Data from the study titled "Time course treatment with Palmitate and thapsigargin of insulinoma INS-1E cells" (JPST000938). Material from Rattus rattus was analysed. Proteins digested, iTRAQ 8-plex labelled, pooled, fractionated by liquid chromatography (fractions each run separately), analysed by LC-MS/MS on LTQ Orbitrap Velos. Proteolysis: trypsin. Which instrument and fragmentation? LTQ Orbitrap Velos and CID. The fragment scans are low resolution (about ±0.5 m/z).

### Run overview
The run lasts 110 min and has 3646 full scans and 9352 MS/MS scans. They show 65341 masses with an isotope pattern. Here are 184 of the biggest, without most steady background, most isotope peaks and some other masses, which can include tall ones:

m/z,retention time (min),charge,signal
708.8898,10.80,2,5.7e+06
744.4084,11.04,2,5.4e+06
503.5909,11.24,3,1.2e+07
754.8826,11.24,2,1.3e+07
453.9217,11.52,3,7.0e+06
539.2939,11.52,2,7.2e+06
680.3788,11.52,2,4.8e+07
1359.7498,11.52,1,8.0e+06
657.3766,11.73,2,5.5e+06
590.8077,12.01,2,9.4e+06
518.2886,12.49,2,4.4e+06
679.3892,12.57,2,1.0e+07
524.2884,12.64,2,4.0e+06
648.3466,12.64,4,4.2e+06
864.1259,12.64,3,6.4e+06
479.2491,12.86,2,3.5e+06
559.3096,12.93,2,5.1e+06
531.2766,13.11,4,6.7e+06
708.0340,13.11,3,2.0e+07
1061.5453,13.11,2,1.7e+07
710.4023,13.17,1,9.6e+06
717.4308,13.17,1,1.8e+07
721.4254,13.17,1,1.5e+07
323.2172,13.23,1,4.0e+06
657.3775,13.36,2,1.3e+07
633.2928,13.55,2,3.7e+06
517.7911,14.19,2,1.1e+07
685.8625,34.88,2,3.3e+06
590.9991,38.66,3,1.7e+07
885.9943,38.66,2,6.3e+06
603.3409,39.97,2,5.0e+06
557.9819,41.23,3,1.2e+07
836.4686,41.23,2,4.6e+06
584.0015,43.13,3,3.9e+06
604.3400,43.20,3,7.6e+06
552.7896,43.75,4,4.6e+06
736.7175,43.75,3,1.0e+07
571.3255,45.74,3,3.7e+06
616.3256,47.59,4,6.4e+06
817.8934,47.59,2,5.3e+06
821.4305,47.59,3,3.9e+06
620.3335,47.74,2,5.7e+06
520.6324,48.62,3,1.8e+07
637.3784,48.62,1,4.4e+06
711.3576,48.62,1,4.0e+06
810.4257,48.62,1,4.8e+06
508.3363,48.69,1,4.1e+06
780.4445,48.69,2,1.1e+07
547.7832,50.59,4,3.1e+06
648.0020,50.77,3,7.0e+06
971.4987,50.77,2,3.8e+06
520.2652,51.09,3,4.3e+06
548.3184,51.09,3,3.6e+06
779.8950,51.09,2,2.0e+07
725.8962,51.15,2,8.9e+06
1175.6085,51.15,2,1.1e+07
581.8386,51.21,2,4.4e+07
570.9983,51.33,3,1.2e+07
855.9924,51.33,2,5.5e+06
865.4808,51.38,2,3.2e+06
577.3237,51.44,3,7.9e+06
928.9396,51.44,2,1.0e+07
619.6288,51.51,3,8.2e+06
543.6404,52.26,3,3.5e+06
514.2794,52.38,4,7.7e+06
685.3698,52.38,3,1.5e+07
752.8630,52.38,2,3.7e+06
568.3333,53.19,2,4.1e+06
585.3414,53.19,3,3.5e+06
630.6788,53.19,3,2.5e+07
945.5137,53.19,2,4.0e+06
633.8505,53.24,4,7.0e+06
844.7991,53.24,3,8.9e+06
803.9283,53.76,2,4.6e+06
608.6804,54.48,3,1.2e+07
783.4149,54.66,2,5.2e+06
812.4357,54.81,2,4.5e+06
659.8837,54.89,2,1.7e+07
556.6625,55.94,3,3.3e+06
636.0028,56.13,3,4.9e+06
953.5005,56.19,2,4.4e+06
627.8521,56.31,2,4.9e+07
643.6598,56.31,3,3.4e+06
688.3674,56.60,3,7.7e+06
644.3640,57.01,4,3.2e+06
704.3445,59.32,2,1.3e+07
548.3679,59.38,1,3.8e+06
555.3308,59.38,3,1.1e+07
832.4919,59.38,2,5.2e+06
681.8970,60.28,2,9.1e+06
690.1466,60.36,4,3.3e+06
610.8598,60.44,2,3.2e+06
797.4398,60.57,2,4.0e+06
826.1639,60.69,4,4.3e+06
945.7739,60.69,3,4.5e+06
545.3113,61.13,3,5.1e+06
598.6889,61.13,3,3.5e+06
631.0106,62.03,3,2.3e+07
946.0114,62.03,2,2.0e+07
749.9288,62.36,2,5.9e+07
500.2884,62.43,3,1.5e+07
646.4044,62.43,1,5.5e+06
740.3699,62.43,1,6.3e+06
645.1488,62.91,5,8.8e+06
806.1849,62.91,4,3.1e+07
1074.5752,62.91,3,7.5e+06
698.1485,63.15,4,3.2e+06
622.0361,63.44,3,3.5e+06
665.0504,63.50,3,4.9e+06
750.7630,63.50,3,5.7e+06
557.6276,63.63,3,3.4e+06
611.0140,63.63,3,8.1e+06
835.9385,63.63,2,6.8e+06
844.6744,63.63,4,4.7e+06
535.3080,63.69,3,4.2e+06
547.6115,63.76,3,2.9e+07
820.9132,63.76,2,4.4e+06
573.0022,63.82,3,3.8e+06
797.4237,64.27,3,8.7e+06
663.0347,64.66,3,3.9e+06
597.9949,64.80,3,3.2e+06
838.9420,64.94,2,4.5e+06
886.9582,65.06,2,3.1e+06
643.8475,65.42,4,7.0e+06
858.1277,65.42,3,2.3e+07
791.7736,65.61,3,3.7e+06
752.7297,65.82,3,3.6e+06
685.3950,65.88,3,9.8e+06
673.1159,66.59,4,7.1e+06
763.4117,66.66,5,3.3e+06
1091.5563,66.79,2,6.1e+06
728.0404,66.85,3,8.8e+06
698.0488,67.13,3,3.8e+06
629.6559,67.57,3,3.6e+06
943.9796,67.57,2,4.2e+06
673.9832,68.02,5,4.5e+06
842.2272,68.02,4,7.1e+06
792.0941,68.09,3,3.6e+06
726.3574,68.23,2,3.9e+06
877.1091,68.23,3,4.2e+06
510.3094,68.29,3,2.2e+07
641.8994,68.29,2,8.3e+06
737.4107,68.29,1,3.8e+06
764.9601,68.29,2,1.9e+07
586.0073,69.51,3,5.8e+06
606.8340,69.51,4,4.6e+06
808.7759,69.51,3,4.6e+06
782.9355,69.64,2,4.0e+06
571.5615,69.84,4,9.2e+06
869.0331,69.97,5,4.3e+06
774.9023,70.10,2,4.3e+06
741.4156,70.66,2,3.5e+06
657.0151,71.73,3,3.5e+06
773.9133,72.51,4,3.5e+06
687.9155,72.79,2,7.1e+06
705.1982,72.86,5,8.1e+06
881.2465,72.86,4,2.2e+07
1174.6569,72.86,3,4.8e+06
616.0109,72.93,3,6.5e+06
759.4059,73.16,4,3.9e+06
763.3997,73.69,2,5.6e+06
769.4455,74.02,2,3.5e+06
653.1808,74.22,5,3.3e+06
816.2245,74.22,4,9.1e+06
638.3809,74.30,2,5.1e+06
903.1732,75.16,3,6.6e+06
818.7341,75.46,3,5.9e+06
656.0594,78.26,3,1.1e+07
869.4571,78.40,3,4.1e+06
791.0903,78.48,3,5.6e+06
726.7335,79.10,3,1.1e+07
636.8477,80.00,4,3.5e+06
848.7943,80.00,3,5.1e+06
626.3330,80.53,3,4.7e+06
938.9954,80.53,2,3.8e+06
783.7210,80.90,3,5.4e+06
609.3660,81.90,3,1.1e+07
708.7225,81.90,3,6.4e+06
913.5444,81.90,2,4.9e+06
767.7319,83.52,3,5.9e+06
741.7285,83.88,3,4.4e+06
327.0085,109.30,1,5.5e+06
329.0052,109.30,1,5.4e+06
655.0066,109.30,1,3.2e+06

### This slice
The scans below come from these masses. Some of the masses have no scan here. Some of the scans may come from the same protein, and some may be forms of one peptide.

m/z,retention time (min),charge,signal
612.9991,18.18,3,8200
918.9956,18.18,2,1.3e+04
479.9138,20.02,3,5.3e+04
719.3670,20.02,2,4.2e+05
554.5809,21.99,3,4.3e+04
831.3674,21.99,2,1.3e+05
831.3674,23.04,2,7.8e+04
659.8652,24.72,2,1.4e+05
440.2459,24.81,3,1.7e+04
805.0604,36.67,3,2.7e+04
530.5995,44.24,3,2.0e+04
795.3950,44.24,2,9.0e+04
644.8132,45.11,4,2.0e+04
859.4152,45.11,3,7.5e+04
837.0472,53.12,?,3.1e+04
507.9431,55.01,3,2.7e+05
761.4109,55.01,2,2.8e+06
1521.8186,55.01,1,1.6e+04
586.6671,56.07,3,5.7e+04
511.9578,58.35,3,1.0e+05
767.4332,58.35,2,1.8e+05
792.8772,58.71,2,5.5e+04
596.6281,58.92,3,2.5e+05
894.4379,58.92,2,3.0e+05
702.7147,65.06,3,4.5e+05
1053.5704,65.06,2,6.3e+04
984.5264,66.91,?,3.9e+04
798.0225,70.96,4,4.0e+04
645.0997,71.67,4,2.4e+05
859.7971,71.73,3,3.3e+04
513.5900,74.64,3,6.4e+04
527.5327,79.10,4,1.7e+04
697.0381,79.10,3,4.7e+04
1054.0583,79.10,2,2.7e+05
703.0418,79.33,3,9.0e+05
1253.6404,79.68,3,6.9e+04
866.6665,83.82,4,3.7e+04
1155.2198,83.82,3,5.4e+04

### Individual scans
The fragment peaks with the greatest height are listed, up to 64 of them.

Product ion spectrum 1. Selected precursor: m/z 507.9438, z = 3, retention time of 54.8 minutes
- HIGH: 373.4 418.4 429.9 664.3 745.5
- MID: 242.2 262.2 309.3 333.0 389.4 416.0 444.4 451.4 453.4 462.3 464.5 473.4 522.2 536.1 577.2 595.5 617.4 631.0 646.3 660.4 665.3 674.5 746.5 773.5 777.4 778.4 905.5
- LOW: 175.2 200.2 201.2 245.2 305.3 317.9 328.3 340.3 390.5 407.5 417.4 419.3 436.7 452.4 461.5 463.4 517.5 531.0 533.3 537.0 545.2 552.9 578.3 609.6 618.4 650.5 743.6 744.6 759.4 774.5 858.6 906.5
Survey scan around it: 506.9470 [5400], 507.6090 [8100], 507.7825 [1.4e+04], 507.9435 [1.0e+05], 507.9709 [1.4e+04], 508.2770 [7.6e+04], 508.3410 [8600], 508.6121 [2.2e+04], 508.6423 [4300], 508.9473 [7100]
Best hit: (itraq8)-LAQQISDEASR
Probability correct: 0.99
Marked peaks:
175.2 → y1 +R
262.2 → y2 +S
462.3 → y4 +EA
577.2 → y5 +D
664.3 → y6 +S
777.4 → y7 +I
389.4 → y7(2+)
905.5 → y8 +Q
453.4 → y8(2+)
517.5 → y9(2+) +Q
552.9 → y10(2+) +A
418.4 → b1 +(itraq8)-L
617.4 → b3 +AQ
309.3 → b3(2+)
745.5 → b4 +Q
373.4 → b4(2+)
858.6 → b5 +I
429.9 → b5(2+)
473.4 → b6(2+) +S
631.0 → b9(2+) +DEA
646.3 → y6-H2O
759.4 → y7-H2O
461.5 → a2
333.0 → y6(2+) or y3
419.3 → b1 isotope
463.4 → y4 isotope
578.3 → y5 isotope
618.4 → b3 isotope
665.3 → y6 isotope
746.5 → b4 isotope
778.4 → y7 isotope
906.5 → y8 isotope

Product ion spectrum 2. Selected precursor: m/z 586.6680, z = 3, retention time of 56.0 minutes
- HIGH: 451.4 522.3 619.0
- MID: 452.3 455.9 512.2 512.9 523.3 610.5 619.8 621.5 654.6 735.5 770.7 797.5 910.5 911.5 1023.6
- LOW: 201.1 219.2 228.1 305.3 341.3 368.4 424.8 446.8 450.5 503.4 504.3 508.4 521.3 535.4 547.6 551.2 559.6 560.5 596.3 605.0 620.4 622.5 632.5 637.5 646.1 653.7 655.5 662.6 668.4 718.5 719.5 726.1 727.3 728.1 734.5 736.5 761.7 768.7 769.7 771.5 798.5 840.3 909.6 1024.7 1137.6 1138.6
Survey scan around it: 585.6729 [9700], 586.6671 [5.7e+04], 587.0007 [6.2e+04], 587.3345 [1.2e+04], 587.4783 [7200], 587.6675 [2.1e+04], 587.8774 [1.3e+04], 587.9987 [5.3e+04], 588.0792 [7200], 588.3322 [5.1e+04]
Best hit: (itraq8)-M(ox)DTELLNVAK(itraq8)
Probability correct: 0.99
Marked peaks:
451.4 → y1 +K(itraq8)
522.3 → y2 +A
621.5 → y3 +V
735.5 → y4 +N
368.4 → y4(2+)
452.3 → b1 +(itraq8)-M(ox)
668.4 → b3 +DT
797.5 → b4 +E
910.5 → b5 +L
455.9 → b5(2+)
1023.6 → b6 +L
512.2 → b6(2+)
1137.6 → b7 +N
619.0 → b8(2+) +V
654.6 → b9(2+) +A
718.5 → y4-NH3
446.8 → b5-H2O(2+)
503.4 → b6-H2O(2+)
523.3 → y2 isotope
622.5 → y3 isotope
736.5 → y4 isotope
798.5 → b4 isotope
911.5 → b5 isotope
1024.7 → b6 isotope
1138.6 → b7 isotope

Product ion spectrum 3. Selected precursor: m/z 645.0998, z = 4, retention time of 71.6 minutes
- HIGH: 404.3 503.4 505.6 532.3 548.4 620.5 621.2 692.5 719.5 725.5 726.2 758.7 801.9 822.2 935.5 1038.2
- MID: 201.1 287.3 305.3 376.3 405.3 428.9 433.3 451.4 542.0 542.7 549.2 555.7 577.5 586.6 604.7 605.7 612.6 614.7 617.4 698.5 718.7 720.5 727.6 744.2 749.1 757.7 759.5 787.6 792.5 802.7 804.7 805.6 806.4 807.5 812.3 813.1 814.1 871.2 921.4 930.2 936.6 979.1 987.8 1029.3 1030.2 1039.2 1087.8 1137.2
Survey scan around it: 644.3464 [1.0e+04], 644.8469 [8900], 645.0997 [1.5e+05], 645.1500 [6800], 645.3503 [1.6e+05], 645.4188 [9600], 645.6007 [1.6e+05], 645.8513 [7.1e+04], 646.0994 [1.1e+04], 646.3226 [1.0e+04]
Best hit: (itraq8)-VVTDTDETELARQLERLER
Probability correct: 0.98
Marked peaks:
428.9 → y10(3+)
757.7 → y12(2+) +TE
505.6 → y12(3+)
822.2 → y13(2+) +E
548.4 → y13(3+)
620.5 → y15(3+) +TD
987.8 → y16(2+) +D
1038.2 → y17(2+) +T
692.5 → y17(3+)
1087.8 → y18(2+) +V
725.5 → y18(3+)
404.3 → b1 +(itraq8)-V
503.4 → b2 +V
719.5 → b4 +TD
935.5 → b6 +TD
758.7 → b17(3+)
801.9 → b18(3+) +E
376.3 → a1
287.3 → y4(2+) or y2-NH3
405.3 → b1 isotope
720.5 → b4 isotope
936.6 → b6 isotope

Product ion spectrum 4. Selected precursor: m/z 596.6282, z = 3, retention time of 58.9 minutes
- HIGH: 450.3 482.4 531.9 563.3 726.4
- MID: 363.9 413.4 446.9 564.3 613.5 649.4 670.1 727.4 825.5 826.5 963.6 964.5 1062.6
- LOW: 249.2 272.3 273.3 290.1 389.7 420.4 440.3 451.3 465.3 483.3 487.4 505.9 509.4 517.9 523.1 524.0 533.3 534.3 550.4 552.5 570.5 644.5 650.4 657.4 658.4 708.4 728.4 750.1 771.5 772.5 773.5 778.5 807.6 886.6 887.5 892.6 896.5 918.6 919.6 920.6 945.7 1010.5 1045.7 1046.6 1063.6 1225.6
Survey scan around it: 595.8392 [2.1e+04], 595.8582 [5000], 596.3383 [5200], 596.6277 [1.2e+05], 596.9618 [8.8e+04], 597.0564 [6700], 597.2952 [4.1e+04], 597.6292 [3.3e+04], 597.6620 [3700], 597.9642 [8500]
Best hit: (itraq8)-C(cam)LAENAVYLC(cam)DR
Probability correct: 0.99
Marked peaks:
290.1 → y2 +DR
450.3 → y3 +C(cam)
563.3 → y4 +L
726.4 → y5 +Y
363.9 → y5(2+)
825.5 → y6 +V
413.4 → y6(2+)
896.5 → y7 +A
1010.5 → y8 +N
465.3 → b1 +(itraq8)-C(cam)
649.4 → b3 +LA
778.5 → b4 +E
892.6 → b5 +N
963.6 → b6 +A
482.4 → b6(2+)
1062.6 → b7 +V
531.9 → b7(2+)
613.5 → b8(2+) +Y
670.1 → b9(2+) +L
750.1 → b10(2+) +C(cam)
272.3 → y2-H2O
451.3 → y3 isotope
564.3 → y4 isotope
650.4 → b3 isotope
727.4 → y5 isotope
826.5 → y6 isotope
964.5 → b6 isotope
1063.6 → b7 isotope

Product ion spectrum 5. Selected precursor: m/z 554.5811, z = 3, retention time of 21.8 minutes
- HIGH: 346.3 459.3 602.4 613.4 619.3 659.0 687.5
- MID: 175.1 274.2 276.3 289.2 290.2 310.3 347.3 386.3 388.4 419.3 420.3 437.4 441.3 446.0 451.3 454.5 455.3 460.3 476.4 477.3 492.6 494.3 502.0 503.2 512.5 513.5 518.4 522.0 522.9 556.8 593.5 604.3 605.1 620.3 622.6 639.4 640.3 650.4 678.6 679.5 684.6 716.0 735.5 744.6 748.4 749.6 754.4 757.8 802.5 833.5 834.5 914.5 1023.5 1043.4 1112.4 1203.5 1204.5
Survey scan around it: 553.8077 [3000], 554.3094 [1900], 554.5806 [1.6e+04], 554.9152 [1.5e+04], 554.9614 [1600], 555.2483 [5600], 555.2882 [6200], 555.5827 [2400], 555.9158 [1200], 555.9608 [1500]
Best hit: (itraq8)-NGYDC(cam)EC(cam)LGGGR
Probability correct: 0.99
Marked peaks:
175.1 → y1 +R
289.2 → y3 +GG
346.3 → y4 +G
459.3 → y5 +L
619.3 → y6 +C(cam)
310.3 → y6(2+)
748.4 → y7 +E
1023.5 → y9 +DC(cam)
512.5 → y9(2+)
622.6 → y11(2+) +GY
419.3 → b1 +(itraq8)-N
476.4 → b2 +G
639.4 → b3 +Y
754.4 → b4 +D
914.5 → b5 +C(cam)
1043.4 → b6 +E
1203.5 → b7 +C(cam)
602.4 → b7(2+)
659.0 → b8(2+) +L
687.5 → b9(2+) +G
716.0 → b10(2+) +G
744.6 → b11(2+) +G
441.3 → y5-H2O
613.4 → y11-H2O(2+)
513.5 → b6-H2O(2+)
678.6 → b9-H2O(2+)
735.5 → b11-H2O(2+)
593.5 → b7-H2O(2+) or y10(2+)
460.3 → y5 isotope
477.3 → b2 isotope
620.3 → y6 isotope
640.3 → b3 isotope
749.6 → y7 isotope
1204.5 → b7 isotope

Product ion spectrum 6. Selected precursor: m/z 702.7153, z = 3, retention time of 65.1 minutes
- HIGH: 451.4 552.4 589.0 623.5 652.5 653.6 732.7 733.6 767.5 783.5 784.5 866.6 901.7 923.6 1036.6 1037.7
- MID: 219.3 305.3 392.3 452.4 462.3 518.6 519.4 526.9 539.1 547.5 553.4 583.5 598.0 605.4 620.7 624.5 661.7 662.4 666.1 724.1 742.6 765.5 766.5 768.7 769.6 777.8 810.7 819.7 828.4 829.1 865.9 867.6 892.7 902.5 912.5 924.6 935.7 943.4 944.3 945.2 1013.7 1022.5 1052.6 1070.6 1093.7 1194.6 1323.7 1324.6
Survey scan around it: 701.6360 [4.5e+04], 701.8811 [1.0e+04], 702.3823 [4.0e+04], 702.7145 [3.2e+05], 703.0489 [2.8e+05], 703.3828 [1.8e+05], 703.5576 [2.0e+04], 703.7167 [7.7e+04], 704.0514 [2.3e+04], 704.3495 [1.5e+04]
Best hit: (itraq8)-SFIDVGLGTEC(cam)ATK(itraq8)
Probability correct: 0.99
Marked peaks:
451.4 → y1 +K(itraq8)
552.4 → y2 +T
623.5 → y3 +A
783.5 → y4 +C(cam)
912.5 → y5 +E
1013.7 → y6 +T
1070.6 → y7 +G
392.3 → b1 +(itraq8)-S
652.5 → b3 +FI
767.5 → b4 +D
866.6 → b5 +V
923.6 → b6 +G
1036.6 → b7 +L
1093.7 → b8 +G
547.5 → b8(2+)
1194.6 → b9 +T
598.0 → b9(2+)
1323.7 → b10 +E
662.4 → b10(2+)
742.6 → b11(2+) +C(cam)
777.8 → b12(2+) +A
828.4 → b13(2+) +T
605.4 → y3-H2O
765.5 → y4-H2O
1052.6 → y7-H2O
526.9 → y7-H2O(2+)
583.5 → y8-H2O(2+)
589.0 → b9-H2O(2+)
653.6 → b10-H2O(2+)
733.6 → b11-H2O(2+)
819.7 → b13-H2O(2+)
452.4 → y1 isotope
553.4 → y2 isotope
768.7 → b4 isotope
867.6 → b5 isotope
924.6 → b6 isotope
1037.7 → b7 isotope
1324.6 → b10 isotope

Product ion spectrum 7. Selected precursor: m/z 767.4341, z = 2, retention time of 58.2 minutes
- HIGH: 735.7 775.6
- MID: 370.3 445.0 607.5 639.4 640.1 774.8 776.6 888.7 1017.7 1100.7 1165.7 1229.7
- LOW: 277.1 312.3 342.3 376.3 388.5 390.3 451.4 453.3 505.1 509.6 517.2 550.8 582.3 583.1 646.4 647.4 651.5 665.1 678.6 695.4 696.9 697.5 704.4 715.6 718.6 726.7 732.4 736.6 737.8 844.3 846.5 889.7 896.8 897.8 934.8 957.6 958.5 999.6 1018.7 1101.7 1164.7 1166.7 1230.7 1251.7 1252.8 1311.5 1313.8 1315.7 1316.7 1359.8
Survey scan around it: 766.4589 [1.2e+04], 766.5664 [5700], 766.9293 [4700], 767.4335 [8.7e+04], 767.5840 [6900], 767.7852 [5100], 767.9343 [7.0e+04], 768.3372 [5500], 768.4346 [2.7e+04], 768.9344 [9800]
Best hit: (ac)-VDIM(ox)ELPK(itraq8)AR
Probability correct: 0.99
Marked peaks:
678.6 → y3 +K(itraq8)AR
775.6 → y4 +P
888.7 → y5 +L
445.0 → y5(2+)
1017.7 → y6 +E
1164.7 → y7 +M(ox)
639.4 → y8(2+) +I
370.3 → b3 +(ac)-VDI
517.2 → b4 +M(ox)
646.4 → b5 +E
1359.8 → b9
342.3 → a3
647.4 → b5 isotope
776.6 → y4 isotope
889.7 → y5 isotope
1018.7 → y6 isotope

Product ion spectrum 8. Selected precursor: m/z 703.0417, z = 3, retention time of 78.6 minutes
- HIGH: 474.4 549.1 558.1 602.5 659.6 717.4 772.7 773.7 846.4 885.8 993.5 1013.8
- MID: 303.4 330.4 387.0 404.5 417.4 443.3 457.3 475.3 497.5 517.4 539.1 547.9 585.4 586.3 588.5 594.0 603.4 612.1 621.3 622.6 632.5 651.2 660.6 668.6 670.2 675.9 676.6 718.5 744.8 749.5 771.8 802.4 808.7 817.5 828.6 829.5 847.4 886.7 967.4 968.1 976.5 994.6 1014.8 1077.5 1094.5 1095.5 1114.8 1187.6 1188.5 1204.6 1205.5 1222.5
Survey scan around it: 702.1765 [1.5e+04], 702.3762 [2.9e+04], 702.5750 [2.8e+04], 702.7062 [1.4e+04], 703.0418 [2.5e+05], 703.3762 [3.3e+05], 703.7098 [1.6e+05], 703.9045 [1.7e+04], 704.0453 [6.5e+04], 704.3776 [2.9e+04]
Best hit: (itraq8)-VIAALLQTM(ox)EDQGNQR
Probability correct: 0.99
Marked peaks:
303.4 → y2 +QR
417.4 → y3 +N
474.4 → y4 +G
602.5 → y5 +Q
717.4 → y6 +D
846.4 → y7 +E
993.5 → y8 +M(ox)
497.5 → y8(2+)
1094.5 → y9 +T
547.9 → y9(2+)
1222.5 → y10 +Q
612.1 → y10(2+)
668.6 → y11(2+) +L
404.5 → b1 +(itraq8)-V
517.4 → b2 +I
588.5 → b3 +A
659.6 → b4 +A
772.7 → b5 +L
885.8 → b6 +L
1013.8 → b7 +Q
1114.8 → b8 +T
558.1 → b8(2+)
817.5 → b12(2+)
967.4 → b15(2+) +GNQ
457.3 → y4-NH3
585.4 → y5-NH3
828.6 → y7-H2O
829.5 → y7-NH3
976.5 → y8-NH3
1077.5 → y9-NH3
1204.6 → y10-H2O
1205.5 → y10-NH3
549.1 → b8-H2O(2+)
622.6 → b9-H2O(2+)
808.7 → b12-H2O(2+)
475.3 → y4 isotope
586.3 → y5-NH3 isotope
603.4 → y5 isotope
660.6 → b4 isotope
718.5 → y6 isotope
773.7 → b5 isotope
847.4 → y7 isotope
886.7 → b6 isotope
994.6 → y8 isotope
1014.8 → b7 isotope
1095.5 → y9 isotope

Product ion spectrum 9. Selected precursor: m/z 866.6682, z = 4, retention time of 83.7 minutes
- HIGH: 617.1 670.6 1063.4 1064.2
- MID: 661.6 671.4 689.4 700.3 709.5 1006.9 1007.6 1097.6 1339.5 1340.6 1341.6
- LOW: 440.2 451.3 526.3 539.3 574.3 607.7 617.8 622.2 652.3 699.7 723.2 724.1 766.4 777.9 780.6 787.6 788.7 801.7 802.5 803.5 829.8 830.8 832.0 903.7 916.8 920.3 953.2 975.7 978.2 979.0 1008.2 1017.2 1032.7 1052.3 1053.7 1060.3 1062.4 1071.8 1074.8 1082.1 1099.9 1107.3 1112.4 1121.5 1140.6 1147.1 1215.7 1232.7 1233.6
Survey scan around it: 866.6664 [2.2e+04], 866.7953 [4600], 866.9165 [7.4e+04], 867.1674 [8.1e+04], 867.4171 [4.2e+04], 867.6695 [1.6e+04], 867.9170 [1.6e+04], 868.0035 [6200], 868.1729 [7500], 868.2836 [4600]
Best hit: (itraq8)-TTVSM(ox)ALEEYLVC(cam)HGIP(ox)C(cam)YTLDGDNIR
Probability correct: 0.35
Marked peaks:
574.3 → y5
689.4 → y6 +D
802.5 → y7 +L
1339.5 → y11
670.6 → y11(2+)
978.2 → b14(2+)
1006.9 → b15(2+) +G
1063.4 → b16(2+) +I

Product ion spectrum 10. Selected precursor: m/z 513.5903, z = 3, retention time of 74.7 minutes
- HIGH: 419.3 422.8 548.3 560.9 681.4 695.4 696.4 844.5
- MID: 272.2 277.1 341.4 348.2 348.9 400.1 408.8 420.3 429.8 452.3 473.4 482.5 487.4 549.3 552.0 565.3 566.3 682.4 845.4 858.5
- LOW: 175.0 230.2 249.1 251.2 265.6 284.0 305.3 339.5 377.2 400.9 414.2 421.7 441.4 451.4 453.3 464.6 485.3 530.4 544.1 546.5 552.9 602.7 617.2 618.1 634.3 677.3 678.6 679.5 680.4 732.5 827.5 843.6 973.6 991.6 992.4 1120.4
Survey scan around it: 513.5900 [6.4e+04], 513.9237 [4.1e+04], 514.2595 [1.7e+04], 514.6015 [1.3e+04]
Best hit: (itraq8)-FNDYFEFPR
Probability correct: 0.99
Marked peaks:
175.0 → y1 +R
272.2 → y2 +P
419.3 → y3 +F
548.3 → y4 +E
695.4 → y5 +F
348.2 → y5(2+)
858.5 → y6 +Y
429.8 → y6(2+)
452.3 → b1 +(itraq8)-F
566.3 → b2 +N
681.4 → b3 +D
341.4 → b3(2+)
844.5 → b4 +Y
422.8 → b4(2+)
991.6 → b5 +F
560.9 → b6(2+) +E
530.4 → y4-H2O
677.3 → y5-H2O
552.0 → b6-H2O(2+)
420.3 → y3 isotope
453.3 → b1 isotope
549.3 → y4 isotope
682.4 → b3 isotope
696.4 → y5 isotope
845.4 → b4 isotope
992.4 → b5 isotope

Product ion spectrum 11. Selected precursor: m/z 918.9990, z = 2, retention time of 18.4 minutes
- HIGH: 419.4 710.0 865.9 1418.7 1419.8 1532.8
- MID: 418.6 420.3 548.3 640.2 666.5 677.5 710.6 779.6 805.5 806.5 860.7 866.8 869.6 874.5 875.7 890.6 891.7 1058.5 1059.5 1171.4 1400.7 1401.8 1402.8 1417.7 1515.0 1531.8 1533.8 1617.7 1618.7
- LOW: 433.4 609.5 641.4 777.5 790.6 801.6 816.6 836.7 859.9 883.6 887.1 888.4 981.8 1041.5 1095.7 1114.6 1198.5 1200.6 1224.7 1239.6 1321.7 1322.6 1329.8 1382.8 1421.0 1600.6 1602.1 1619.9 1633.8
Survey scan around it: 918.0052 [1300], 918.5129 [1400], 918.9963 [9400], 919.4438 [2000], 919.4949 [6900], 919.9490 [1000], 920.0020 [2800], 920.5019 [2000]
Best hit: (itraq8)-NPPENSDIGTGK(itraq8)
Probability correct: 0.99
Marked peaks:
609.5 → y3 +TGK(itraq8)
666.5 → y4 +G
779.6 → y5 +I
1095.7 → y8 +NSD
548.3 → y8(2+)
1224.7 → y9 +E
1321.7 → y10 +P
1418.7 → y11 +P
710.0 → y11(2+)
419.4 → b1 +(itraq8)-N
1058.5 → b7
1329.8 → b10 +IGT
433.4 → y1-H2O
1400.7 → y11-H2O
1041.5 → b7-NH3
420.3 → b1 isotope
1059.5 → b7 isotope
1322.6 → y10 isotope
1419.8 → y11 isotope

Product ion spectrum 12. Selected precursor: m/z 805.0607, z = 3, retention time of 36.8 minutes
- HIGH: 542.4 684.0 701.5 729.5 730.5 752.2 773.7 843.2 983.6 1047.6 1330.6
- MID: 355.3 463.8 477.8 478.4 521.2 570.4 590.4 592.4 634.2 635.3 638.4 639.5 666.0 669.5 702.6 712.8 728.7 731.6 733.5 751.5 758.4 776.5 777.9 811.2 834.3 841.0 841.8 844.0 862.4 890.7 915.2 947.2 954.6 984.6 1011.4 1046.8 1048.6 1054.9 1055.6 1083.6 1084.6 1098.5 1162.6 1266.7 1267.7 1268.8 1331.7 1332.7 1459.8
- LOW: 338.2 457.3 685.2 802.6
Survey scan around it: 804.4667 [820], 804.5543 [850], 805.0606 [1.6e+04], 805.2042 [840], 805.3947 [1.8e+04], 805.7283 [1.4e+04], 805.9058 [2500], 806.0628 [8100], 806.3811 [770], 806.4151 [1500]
Best hit: (itraq8)-SEAHPQEPADGQEVLQAM(ox)R
Probability correct: 0.99
Marked peaks:
521.2 → y4
634.2 → y5 +L
733.5 → y6 +V
862.4 → y7 +E
1047.6 → y9 +GQ
1330.6 → y12 +PAD
666.0 → y12(2+)
1459.8 → y13 +E
843.2 → y15(2+) +PQ
592.4 → b3 +(itraq8)-SEA
729.5 → b4 +H
954.6 → b6 +PQ
477.8 → b6(2+)
1083.6 → b7 +E
542.4 → b7(2+)
684.0 → b10(2+) +PAD
776.5 → b12(2+) +GQ
841.0 → b13(2+) +E
890.7 → b14(2+) +V
1046.8 → b17(2+) +LQA
701.5 → a4
1055.6 → a7
947.2 → b15(2+) or y17(2+)
635.3 → y5 isotope
1048.6 → y9 isotope
1084.6 → b7 isotope
1331.7 → y12 isotope

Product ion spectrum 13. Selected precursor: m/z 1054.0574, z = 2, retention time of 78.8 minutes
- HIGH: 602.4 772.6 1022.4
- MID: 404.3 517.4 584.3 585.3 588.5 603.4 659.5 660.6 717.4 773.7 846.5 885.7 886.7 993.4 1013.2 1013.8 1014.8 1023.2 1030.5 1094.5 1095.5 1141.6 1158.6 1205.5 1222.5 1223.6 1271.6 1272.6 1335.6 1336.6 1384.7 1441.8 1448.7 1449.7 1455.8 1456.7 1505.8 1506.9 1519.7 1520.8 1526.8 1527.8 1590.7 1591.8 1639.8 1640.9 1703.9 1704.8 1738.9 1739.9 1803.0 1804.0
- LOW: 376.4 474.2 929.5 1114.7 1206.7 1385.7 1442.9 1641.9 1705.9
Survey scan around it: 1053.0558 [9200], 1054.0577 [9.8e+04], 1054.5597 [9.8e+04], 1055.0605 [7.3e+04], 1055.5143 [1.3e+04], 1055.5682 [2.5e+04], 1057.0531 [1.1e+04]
The same neutral mass as scan 8, at another charge and at about the same time. The peaks in common include that scan's b8, y4, y5, y6, y7, y8, y9 and y10.
Best hit: (itraq8)-VIAALLQTM(ox)EDQGNQR
Probability correct: 0.99
Marked peaks:
474.2 → y4
602.4 → y5 +Q
717.4 → y6 +D
846.5 → y7 +E
993.4 → y8 +M(ox)
1094.5 → y9 +T
1222.5 → y10 +Q
1335.6 → y11 +L
1448.7 → y12 +L
1519.7 → y13 +A
1590.7 → y14 +A
1703.9 → y15 +I
404.3 → b1 +(itraq8)-V
517.4 → b2 +I
588.5 → b3 +A
659.5 → b4 +A
772.6 → b5 +L
885.7 → b6 +L
1013.8 → b7 +Q
1114.7 → b8 +T
1505.8 → b11 +M(ox)ED
584.3 → y5-H2O
585.3 → y5-NH3
1205.5 → y10-NH3
376.4 → a1
603.4 → y5 isotope
660.6 → b4 isotope
773.7 → b5 isotope
886.7 → b6 isotope
1014.8 → b7 isotope
1095.5 → y9 isotope
1206.7 → y10-NH3 isotope
1223.6 → y10 isotope
1336.6 → y11 isotope
1449.7 → y12 isotope
1506.9 → b11 isotope
1520.8 → y13 isotope
1591.8 → y14 isotope
1704.8 → y15 isotope

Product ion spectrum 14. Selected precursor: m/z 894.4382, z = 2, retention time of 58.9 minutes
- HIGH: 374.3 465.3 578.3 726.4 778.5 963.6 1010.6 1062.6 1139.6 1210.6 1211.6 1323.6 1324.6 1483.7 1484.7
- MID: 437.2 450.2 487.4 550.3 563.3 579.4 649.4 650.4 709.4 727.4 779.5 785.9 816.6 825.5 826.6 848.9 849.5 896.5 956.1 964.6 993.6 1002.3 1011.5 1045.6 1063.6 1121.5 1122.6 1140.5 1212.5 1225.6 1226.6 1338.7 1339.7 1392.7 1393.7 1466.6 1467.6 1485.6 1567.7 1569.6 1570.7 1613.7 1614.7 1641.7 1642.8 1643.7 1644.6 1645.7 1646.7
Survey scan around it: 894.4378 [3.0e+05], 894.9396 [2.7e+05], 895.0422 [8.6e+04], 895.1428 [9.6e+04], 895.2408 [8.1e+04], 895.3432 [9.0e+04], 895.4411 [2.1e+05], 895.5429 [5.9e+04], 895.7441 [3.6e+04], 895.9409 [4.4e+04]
Same neutral mass as scan 4, in a different charge state and at about the same time. Shared peaks include that scan's b6, b7, y3, y4, y5, y6, y7 and y8.
Best hit: (itraq8)-C(cam)LAENAVYLC(cam)DR
Probability correct: 0.99
Marked peaks:
450.2 → y3 +C(cam)DR
563.3 → y4 +L
726.4 → y5 +Y
825.5 → y6 +V
896.5 → y7 +A
1010.6 → y8 +N
1139.6 → y9 +E
1210.6 → y10 +A
1323.6 → y11 +L
465.3 → b1 +(itraq8)-C(cam)
578.3 → b2 +L
649.4 → b3 +A
778.5 → b4 +E
963.6 → b6 +NA
1062.6 → b7 +V
1225.6 → b8 +Y
1338.7 → b9 +L
1613.7 → b11 +C(cam)D
709.4 → y5-NH3
993.6 → y8-NH3
1121.5 → y9-H2O
1045.6 → b7-NH3
437.2 → a1
550.3 → a2
579.4 → b2 isotope
650.4 → b3 isotope
727.4 → y5 isotope
779.5 → b4 isotope
826.6 → y6 isotope
964.6 → b6 isotope
1011.5 → y8 isotope
1063.6 → b7 isotope
1140.5 → y9 isotope
1211.6 → y10 isotope
1226.6 → b8 isotope
1324.6 → y11 isotope
1339.7 → b9 isotope
1614.7 → b11 isotope

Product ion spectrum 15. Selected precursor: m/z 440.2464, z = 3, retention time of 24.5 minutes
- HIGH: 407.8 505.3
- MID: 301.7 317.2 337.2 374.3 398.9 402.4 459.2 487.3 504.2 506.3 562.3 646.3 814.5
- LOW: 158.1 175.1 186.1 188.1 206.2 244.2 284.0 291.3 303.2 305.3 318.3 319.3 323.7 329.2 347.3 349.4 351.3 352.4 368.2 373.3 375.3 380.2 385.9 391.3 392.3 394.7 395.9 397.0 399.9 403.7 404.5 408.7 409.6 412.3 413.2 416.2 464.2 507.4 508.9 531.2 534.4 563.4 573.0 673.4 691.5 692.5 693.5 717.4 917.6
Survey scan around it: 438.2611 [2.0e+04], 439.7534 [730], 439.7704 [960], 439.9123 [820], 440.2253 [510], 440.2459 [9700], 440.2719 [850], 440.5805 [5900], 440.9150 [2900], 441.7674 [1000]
Best hit: (itraq8)-SLPADEVQR
Probability correct: 0.99
Marked peaks:
175.1 → y1 +R
303.2 → y2 +Q
402.4 → y3 +V
531.2 → y4 +E
646.3 → y5 +D
323.7 → y5(2+)
717.4 → y6 +A
814.5 → y7 +P
407.8 → y7(2+)
392.3 → b1 +(itraq8)-S
505.3 → b2 +L
673.4 → b4 +PA
337.2 → b4(2+)
459.2 → b6(2+) +DE
508.9 → b7(2+) +V
158.1 → y1-NH3
487.3 → b2-H2O
506.3 → b2 isotope

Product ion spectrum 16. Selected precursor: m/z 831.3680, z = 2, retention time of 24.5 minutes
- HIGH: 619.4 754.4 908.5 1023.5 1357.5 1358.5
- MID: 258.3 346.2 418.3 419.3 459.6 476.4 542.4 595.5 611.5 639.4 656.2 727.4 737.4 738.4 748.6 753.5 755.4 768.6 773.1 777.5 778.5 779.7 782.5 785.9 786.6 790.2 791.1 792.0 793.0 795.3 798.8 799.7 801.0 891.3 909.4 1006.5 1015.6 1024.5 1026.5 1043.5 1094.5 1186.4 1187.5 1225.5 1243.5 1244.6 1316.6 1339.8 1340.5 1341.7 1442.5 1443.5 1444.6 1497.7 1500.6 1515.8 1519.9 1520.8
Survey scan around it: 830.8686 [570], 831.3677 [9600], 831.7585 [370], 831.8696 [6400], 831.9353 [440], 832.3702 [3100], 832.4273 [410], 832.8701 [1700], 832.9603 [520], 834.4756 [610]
Same neutral mass as scan 5, in a different charge state, but 3 min later. The peaks in common include that scan's b2, b3, b4, b6, y4, y6, y7 and y9.
Best hit: (itraq8)-NGYDC(cam)EC(cam)LGGGR
Probability correct: 0.99
Marked peaks:
346.2 → y4
619.4 → y6 +C(cam)L
748.6 → y7 +E
908.5 → y8 +C(cam)
1023.5 → y9 +D
1243.5 → y11 +GY
419.3 → b1 +(itraq8)-N
476.4 → b2 +G
639.4 → b3 +Y
754.4 → b4 +D
1043.5 → b6 +C(cam)E
1316.6 → b8 +C(cam)L
1006.5 → y9-NH3
1225.5 → y11-H2O
737.4 → b4-NH3
1026.5 → b6-NH3
611.5 → a3
1015.6 → a6
738.4 → b4-NH3 isotope
755.4 → b4 isotope
909.4 → y8 isotope
1024.5 → y9 isotope
1244.6 → y11 isotope

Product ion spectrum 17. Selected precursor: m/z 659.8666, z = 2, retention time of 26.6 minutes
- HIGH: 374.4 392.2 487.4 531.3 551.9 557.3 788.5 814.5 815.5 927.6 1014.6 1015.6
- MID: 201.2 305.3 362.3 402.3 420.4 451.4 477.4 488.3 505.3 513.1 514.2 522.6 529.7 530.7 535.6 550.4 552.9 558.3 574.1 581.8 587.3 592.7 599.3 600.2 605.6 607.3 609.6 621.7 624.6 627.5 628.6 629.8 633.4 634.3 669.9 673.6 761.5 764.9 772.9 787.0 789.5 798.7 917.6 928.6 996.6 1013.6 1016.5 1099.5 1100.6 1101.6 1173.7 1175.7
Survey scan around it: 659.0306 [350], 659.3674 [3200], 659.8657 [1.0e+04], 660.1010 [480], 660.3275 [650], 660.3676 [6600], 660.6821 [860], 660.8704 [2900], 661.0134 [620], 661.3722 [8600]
Same neutral mass as scan 15, at another charge, but 2 min later. The peaks in common include scan 15's b1, b2, b4, y3, y4 and y7.
Best hit: (itraq8)-SLPADEVQR
Probability correct: 0.99
Marked peaks:
402.3 → y3 +VQR
531.3 → y4 +E
814.5 → y7 +PAD
927.6 → y8 +L
392.2 → b1 +(itraq8)-S
505.3 → b2 +L
673.6 → b4 +PA
788.5 → b5 +D
917.6 → b6 +E
487.4 → b2-H2O
477.4 → a2
488.3 → b2-H2O isotope
789.5 → b5 isotope
815.5 → y7 isotope
928.6 → y8 isotope

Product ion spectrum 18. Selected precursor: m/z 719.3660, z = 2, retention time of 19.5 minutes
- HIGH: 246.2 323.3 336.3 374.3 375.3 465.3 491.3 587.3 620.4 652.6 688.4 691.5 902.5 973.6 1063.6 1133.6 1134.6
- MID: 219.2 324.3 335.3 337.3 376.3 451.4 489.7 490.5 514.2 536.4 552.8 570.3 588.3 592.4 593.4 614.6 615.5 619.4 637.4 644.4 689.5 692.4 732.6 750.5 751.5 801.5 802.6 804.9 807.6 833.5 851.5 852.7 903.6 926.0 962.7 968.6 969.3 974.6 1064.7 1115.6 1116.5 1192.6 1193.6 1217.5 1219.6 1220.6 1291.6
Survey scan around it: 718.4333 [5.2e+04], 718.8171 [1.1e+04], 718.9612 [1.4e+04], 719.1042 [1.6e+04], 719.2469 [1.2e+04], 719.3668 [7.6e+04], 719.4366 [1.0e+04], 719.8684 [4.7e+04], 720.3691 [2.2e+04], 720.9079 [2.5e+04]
Best hit: (itraq8)-C(cam)ATITPDEAR
Probability correct: 0.99
Marked peaks:
246.2 → y2 +AR
375.3 → y3 +E
587.3 → y5 +PD
688.4 → y6 +T
801.5 → y7 +I
902.5 → y8 +T
973.6 → y9 +A
465.3 → b1 +(itraq8)-C(cam)
536.4 → b2 +A
637.4 → b3 +T
750.5 → b4 +I
851.5 → b5 +T
1063.6 → b7 +PD
1192.6 → b8 +E
570.3 → y5-NH3
619.4 → b3-H2O
732.6 → b4-H2O
833.5 → b5-H2O
376.3 → y3 isotope
588.3 → y5 isotope
689.5 → y6 isotope
751.5 → b4 isotope
802.6 → y7 isotope
852.7 → b5 isotope
903.6 → y8 isotope
974.6 → y9 isotope
1064.7 → b7 isotope
1193.6 → b8 isotope

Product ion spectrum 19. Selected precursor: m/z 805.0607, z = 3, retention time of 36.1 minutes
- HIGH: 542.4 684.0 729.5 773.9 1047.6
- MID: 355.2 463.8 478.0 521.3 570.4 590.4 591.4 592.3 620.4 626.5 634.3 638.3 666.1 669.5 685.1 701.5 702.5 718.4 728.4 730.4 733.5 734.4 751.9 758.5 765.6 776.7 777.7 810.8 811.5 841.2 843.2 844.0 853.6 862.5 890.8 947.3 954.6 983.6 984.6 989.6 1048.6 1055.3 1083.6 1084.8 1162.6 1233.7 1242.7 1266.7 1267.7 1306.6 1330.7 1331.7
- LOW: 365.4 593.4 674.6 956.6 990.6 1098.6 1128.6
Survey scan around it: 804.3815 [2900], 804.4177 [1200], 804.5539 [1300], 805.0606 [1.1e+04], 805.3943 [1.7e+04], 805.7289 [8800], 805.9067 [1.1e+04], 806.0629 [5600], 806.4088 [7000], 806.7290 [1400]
Same precursor as scan 12. The peaks in common include scan 12's b14(2+), y5, y6, y7, y9, y12, y12(2+) and y15(2+).
Best hit: (itraq8)-SEAHPQEPADGQEVLQAM(ox)R
Probability correct: 0.99
Marked peaks:
634.3 → y5
733.5 → y6 +V
862.5 → y7 +E
1047.6 → y9 +GQ
1330.7 → y12 +PAD
666.1 → y12(2+)
843.2 → y15(2+) +PQE
592.3 → b3 +(itraq8)-SEA
729.5 → b4 +H
365.4 → b4(2+)
954.6 → b6 +PQ
478.0 → b6(2+)
1083.6 → b7 +E
542.4 → b7(2+)
626.5 → b9(2+) +PA
684.0 → b10(2+) +D
776.7 → b12(2+) +GQ
841.2 → b13(2+) +E
890.8 → b14(2+) +V
521.3 → y4 or b2
947.3 → y17(2+) or b15(2+)
593.4 → b3 isotope
1048.6 → y9 isotope
1084.8 → b7 isotope
1331.7 → y12 isotope

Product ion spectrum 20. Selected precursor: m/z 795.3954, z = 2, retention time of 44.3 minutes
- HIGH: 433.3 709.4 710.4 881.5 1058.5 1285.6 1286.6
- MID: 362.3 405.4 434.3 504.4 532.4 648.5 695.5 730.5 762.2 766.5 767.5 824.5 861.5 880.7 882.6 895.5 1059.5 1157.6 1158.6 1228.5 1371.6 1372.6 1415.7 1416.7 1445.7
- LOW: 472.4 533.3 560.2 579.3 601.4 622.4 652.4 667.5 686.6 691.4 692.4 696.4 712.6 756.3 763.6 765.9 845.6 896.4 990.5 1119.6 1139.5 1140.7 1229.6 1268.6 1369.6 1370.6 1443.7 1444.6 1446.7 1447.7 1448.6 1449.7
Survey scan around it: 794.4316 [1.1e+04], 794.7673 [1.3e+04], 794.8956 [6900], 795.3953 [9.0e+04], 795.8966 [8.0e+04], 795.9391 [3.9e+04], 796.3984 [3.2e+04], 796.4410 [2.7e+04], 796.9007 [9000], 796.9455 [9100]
Best hit: (itraq8)-GAVYADSGNFER
Probability correct: 0.99
Marked peaks:
622.4 → y5
709.4 → y6 +S
824.5 → y7 +D
895.5 → y8 +A
1058.5 → y9 +Y
1157.6 → y10 +V
579.3 → y10(2+)
1228.5 → y11 +A
362.3 → b1 +(itraq8)-G
433.3 → b2 +A
532.4 → b3 +V
695.5 → b4 +Y
766.5 → b5 +A
881.5 → b6 +D
1415.7 → b11
691.4 → y6-H2O
1268.6 → b10-H2O
405.4 → a2
504.4 → a3
667.5 → a4
533.3 → b3 isotope
696.4 → b4 isotope
710.4 → y6 isotope
882.6 → b6 isotope
896.4 → y8 isotope
1059.5 → y9 isotope
1158.6 → y10 isotope
1229.6 → y11 isotope
1416.7 → b11 isotope

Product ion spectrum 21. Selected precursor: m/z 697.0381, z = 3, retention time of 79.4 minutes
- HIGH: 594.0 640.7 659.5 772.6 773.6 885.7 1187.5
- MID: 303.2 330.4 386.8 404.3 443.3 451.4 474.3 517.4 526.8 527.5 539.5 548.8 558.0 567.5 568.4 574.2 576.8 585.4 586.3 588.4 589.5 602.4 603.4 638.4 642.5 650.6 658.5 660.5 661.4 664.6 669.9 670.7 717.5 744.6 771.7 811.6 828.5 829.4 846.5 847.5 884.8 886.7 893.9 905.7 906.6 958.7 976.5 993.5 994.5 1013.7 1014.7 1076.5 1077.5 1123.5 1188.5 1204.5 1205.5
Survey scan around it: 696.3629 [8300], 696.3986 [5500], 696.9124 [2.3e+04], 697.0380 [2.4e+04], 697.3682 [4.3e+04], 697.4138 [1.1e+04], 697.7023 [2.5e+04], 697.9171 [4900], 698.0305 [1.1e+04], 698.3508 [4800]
Best hit: unidentified

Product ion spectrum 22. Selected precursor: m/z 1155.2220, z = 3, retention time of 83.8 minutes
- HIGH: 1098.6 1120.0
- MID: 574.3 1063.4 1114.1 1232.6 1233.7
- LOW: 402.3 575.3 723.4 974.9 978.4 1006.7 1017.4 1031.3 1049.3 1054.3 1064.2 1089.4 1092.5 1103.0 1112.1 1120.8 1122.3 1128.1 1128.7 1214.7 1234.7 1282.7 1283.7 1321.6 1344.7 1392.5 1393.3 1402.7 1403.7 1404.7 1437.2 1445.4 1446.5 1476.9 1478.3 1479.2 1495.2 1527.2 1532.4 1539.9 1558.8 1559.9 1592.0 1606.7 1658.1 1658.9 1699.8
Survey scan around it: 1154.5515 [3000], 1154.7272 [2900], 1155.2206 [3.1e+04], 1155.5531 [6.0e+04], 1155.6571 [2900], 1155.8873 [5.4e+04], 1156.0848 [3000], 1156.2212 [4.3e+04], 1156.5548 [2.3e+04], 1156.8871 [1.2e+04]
Best hit: (itraq8)-TTVSM(ox)ALEEYLVC(cam)HGIP(ox)C(cam)YTLDGDNIR
Probability correct: 0.35
Marked peaks:
402.3 → y3 +NIR
574.3 → y5 +GD
1282.7 → b9
1658.1 → b12 +YLV
1063.4 → b16(2+)
1120.0 → b17(2+) +P(ox)
575.3 → y5 isotope
1283.7 → b9 isotope
1658.9 → b12 isotope

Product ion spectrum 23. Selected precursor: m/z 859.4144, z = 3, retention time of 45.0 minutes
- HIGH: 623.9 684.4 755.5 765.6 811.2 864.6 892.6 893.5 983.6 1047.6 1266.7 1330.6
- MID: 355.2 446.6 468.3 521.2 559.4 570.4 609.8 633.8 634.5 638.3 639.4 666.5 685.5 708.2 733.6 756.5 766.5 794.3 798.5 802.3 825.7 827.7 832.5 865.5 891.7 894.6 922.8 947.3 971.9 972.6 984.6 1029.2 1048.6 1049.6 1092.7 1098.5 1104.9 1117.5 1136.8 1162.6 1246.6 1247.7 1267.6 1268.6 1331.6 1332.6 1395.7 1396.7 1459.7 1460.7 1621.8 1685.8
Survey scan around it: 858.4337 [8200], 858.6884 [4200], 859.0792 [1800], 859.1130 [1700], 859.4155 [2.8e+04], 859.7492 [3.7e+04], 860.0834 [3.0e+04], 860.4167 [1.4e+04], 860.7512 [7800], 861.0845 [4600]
Relative to scan 12, this peptide measures about 163.06 Da heavier. The peaks in common include scan 12's y4, y5, y6, y9, y12 and y13. Shifted by that mass, divided by the ion's charge: scan 12's b3 to 755.5 (b4 here), b4 to 892.6 (b5 here), b6 to 1117.5 (b7 here), b6(2+) to 559.4 (b7(2+) here), b7 to 1246.6 (b8 here).
Best hit: (itraq8)-YSEAHPQEPADGQEVLQAM(ox)R
Probability correct: 0.99
Marked peaks:
521.2 → y4
634.5 → y5 +L
733.6 → y6 +V
1047.6 → y9 +GQE
1162.6 → y10 +D
1330.6 → y12 +PA
1459.7 → y13 +E
947.3 → y17(2+)
468.3 → b1 +(itraq8)-Y
684.4 → b3 +SE
755.5 → b4 +A
892.6 → b5 +H
1117.5 → b7 +PQ
559.4 → b7(2+)
1246.6 → b8 +E
623.9 → b8(2+)
708.2 → b10(2+) +PA
765.6 → b11(2+) +D
922.8 → b14(2+) +GQE
971.9 → b15(2+) +V
1092.7 → b17(2+) +LQ
864.6 → a5
685.5 → b3 isotope
756.5 → b4 isotope
893.5 → b5 isotope
1048.6 → y9 isotope
1247.7 → b8 isotope
1331.6 → y12 isotope
1460.7 → y13 isotope

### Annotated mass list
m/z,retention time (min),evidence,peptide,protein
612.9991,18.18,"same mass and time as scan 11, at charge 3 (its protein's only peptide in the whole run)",(itraq8)-NPPENSDIGTGK(itraq8),Eif5 (rests on one peptide)
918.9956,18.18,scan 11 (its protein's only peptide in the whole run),(itraq8)-NPPENSDIGTGK(itraq8),Eif5 (rests on one peptide)
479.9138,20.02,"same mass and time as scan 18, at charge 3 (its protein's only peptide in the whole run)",(itraq8)-C(cam)ATITPDEAR,Idh2 (rests on one peptide)
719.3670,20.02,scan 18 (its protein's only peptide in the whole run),(itraq8)-C(cam)ATITPDEAR,Idh2 (rests on one peptide)
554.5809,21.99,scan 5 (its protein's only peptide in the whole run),(itraq8)-NGYDC(cam)EC(cam)LGGGR,Phpt1 (rests on one peptide)
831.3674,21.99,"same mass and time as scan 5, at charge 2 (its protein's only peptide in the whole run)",(itraq8)-NGYDC(cam)EC(cam)LGGGR,Phpt1 (rests on one peptide)
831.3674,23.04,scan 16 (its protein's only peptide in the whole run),(itraq8)-NGYDC(cam)EC(cam)LGGGR,Phpt1 (rests on one peptide)
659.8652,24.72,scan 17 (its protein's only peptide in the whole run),(itraq8)-SLPADEVQR,Polr1e (rests on one peptide)
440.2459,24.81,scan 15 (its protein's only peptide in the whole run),(itraq8)-SLPADEVQR,Polr1e (rests on one peptide)
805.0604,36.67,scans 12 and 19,(itraq8)-SEAHPQEPADGQEVLQAM(ox)R,Qsox1 (or a close relative)
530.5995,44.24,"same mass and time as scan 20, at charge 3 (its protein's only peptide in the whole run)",(itraq8)-GAVYADSGNFER,Fem1a (rests on one peptide)
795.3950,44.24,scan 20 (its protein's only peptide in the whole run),(itraq8)-GAVYADSGNFER,Fem1a (rests on one peptide)
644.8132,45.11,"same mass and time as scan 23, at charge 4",(itraq8)-YSEAHPQEPADGQEVLQAM(ox)R,Qsox1 (or a close relative)
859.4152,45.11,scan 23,(itraq8)-YSEAHPQEPADGQEVLQAM(ox)R,Qsox1 (or a close relative)
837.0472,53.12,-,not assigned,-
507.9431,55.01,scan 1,(itraq8)-LAQQISDEASR,Usp9x
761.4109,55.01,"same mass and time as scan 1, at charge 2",(itraq8)-LAQQISDEASR,Usp9x
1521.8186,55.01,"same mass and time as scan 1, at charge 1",(itraq8)-LAQQISDEASR,Usp9x
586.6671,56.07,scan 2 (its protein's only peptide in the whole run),(itraq8)-M(ox)DTELLNVAK(itraq8),Tep1 (rests on one peptide)
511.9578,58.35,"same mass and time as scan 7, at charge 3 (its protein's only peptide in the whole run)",(ac)-VDIM(ox)ELPK(itraq8)AR,Rpa3 (rests on one peptide)
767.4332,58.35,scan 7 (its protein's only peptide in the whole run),(ac)-VDIM(ox)ELPK(itraq8)AR,Rpa3 (rests on one peptide)
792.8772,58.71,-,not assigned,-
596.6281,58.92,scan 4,(itraq8)-C(cam)LAENAVYLC(cam)DR,Usp9x
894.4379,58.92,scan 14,(itraq8)-C(cam)LAENAVYLC(cam)DR,Usp9x
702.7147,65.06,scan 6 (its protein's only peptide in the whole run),(itraq8)-SFIDVGLGTEC(cam)ATK(itraq8),Akap13 (rests on one peptide)
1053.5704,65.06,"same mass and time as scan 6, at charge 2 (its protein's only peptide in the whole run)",(itraq8)-SFIDVGLGTEC(cam)ATK(itraq8),Akap13 (rests on one peptide)
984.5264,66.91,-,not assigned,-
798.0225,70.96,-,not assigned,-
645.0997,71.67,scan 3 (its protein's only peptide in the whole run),(itraq8)-VVTDTDETELARQLERLER,Eif2s1 (rests on one peptide)
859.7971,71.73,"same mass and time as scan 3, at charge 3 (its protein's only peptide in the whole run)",(itraq8)-VVTDTDETELARQLERLER,Eif2s1 (rests on one peptide)
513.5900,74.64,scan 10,(itraq8)-FNDYFEFPR,Usp9x
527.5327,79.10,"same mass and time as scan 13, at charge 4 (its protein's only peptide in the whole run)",(itraq8)-VIAALLQTM(ox)EDQGNQR,Ipo5 (rests on one peptide)
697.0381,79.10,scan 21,not assigned,-
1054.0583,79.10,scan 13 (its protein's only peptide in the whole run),(itraq8)-VIAALLQTM(ox)EDQGNQR,Ipo5 (rests on one peptide)
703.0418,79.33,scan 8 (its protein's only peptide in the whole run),(itraq8)-VIAALLQTM(ox)EDQGNQR,Ipo5 (rests on one peptide)
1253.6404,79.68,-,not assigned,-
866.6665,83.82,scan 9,(itraq8)-TTVSM(ox)ALEEYLVC(cam)HGIP(ox)C(cam)YTLDGDNIR (only a guess),"Papss1, if the peptide is right"
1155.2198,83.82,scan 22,(itraq8)-TTVSM(ox)ALEEYLVC(cam)HGIP(ox)C(cam)YTLDGDNIR (only a guess),"Papss1, if the peptide is right"

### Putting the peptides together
- Scans 1, 4, 10 and 14: 3 peptides of ubiquitinyl hydrolase 1 (Usp9x, A0A0G2K2C7, Rattus norvegicus). These scans cover residues 688-699, 1226-1236 and 1817-1825 of its 2559 residues.
- Scans 12, 19 and 23: 2 peptides of Isoform 2 of Sulfhydryl oxidase 1 (Qsox1, Q6IUU3-2, Rattus norvegicus). These scans cover residues 418-437 of its 564 residues. Each could also come from a close relative.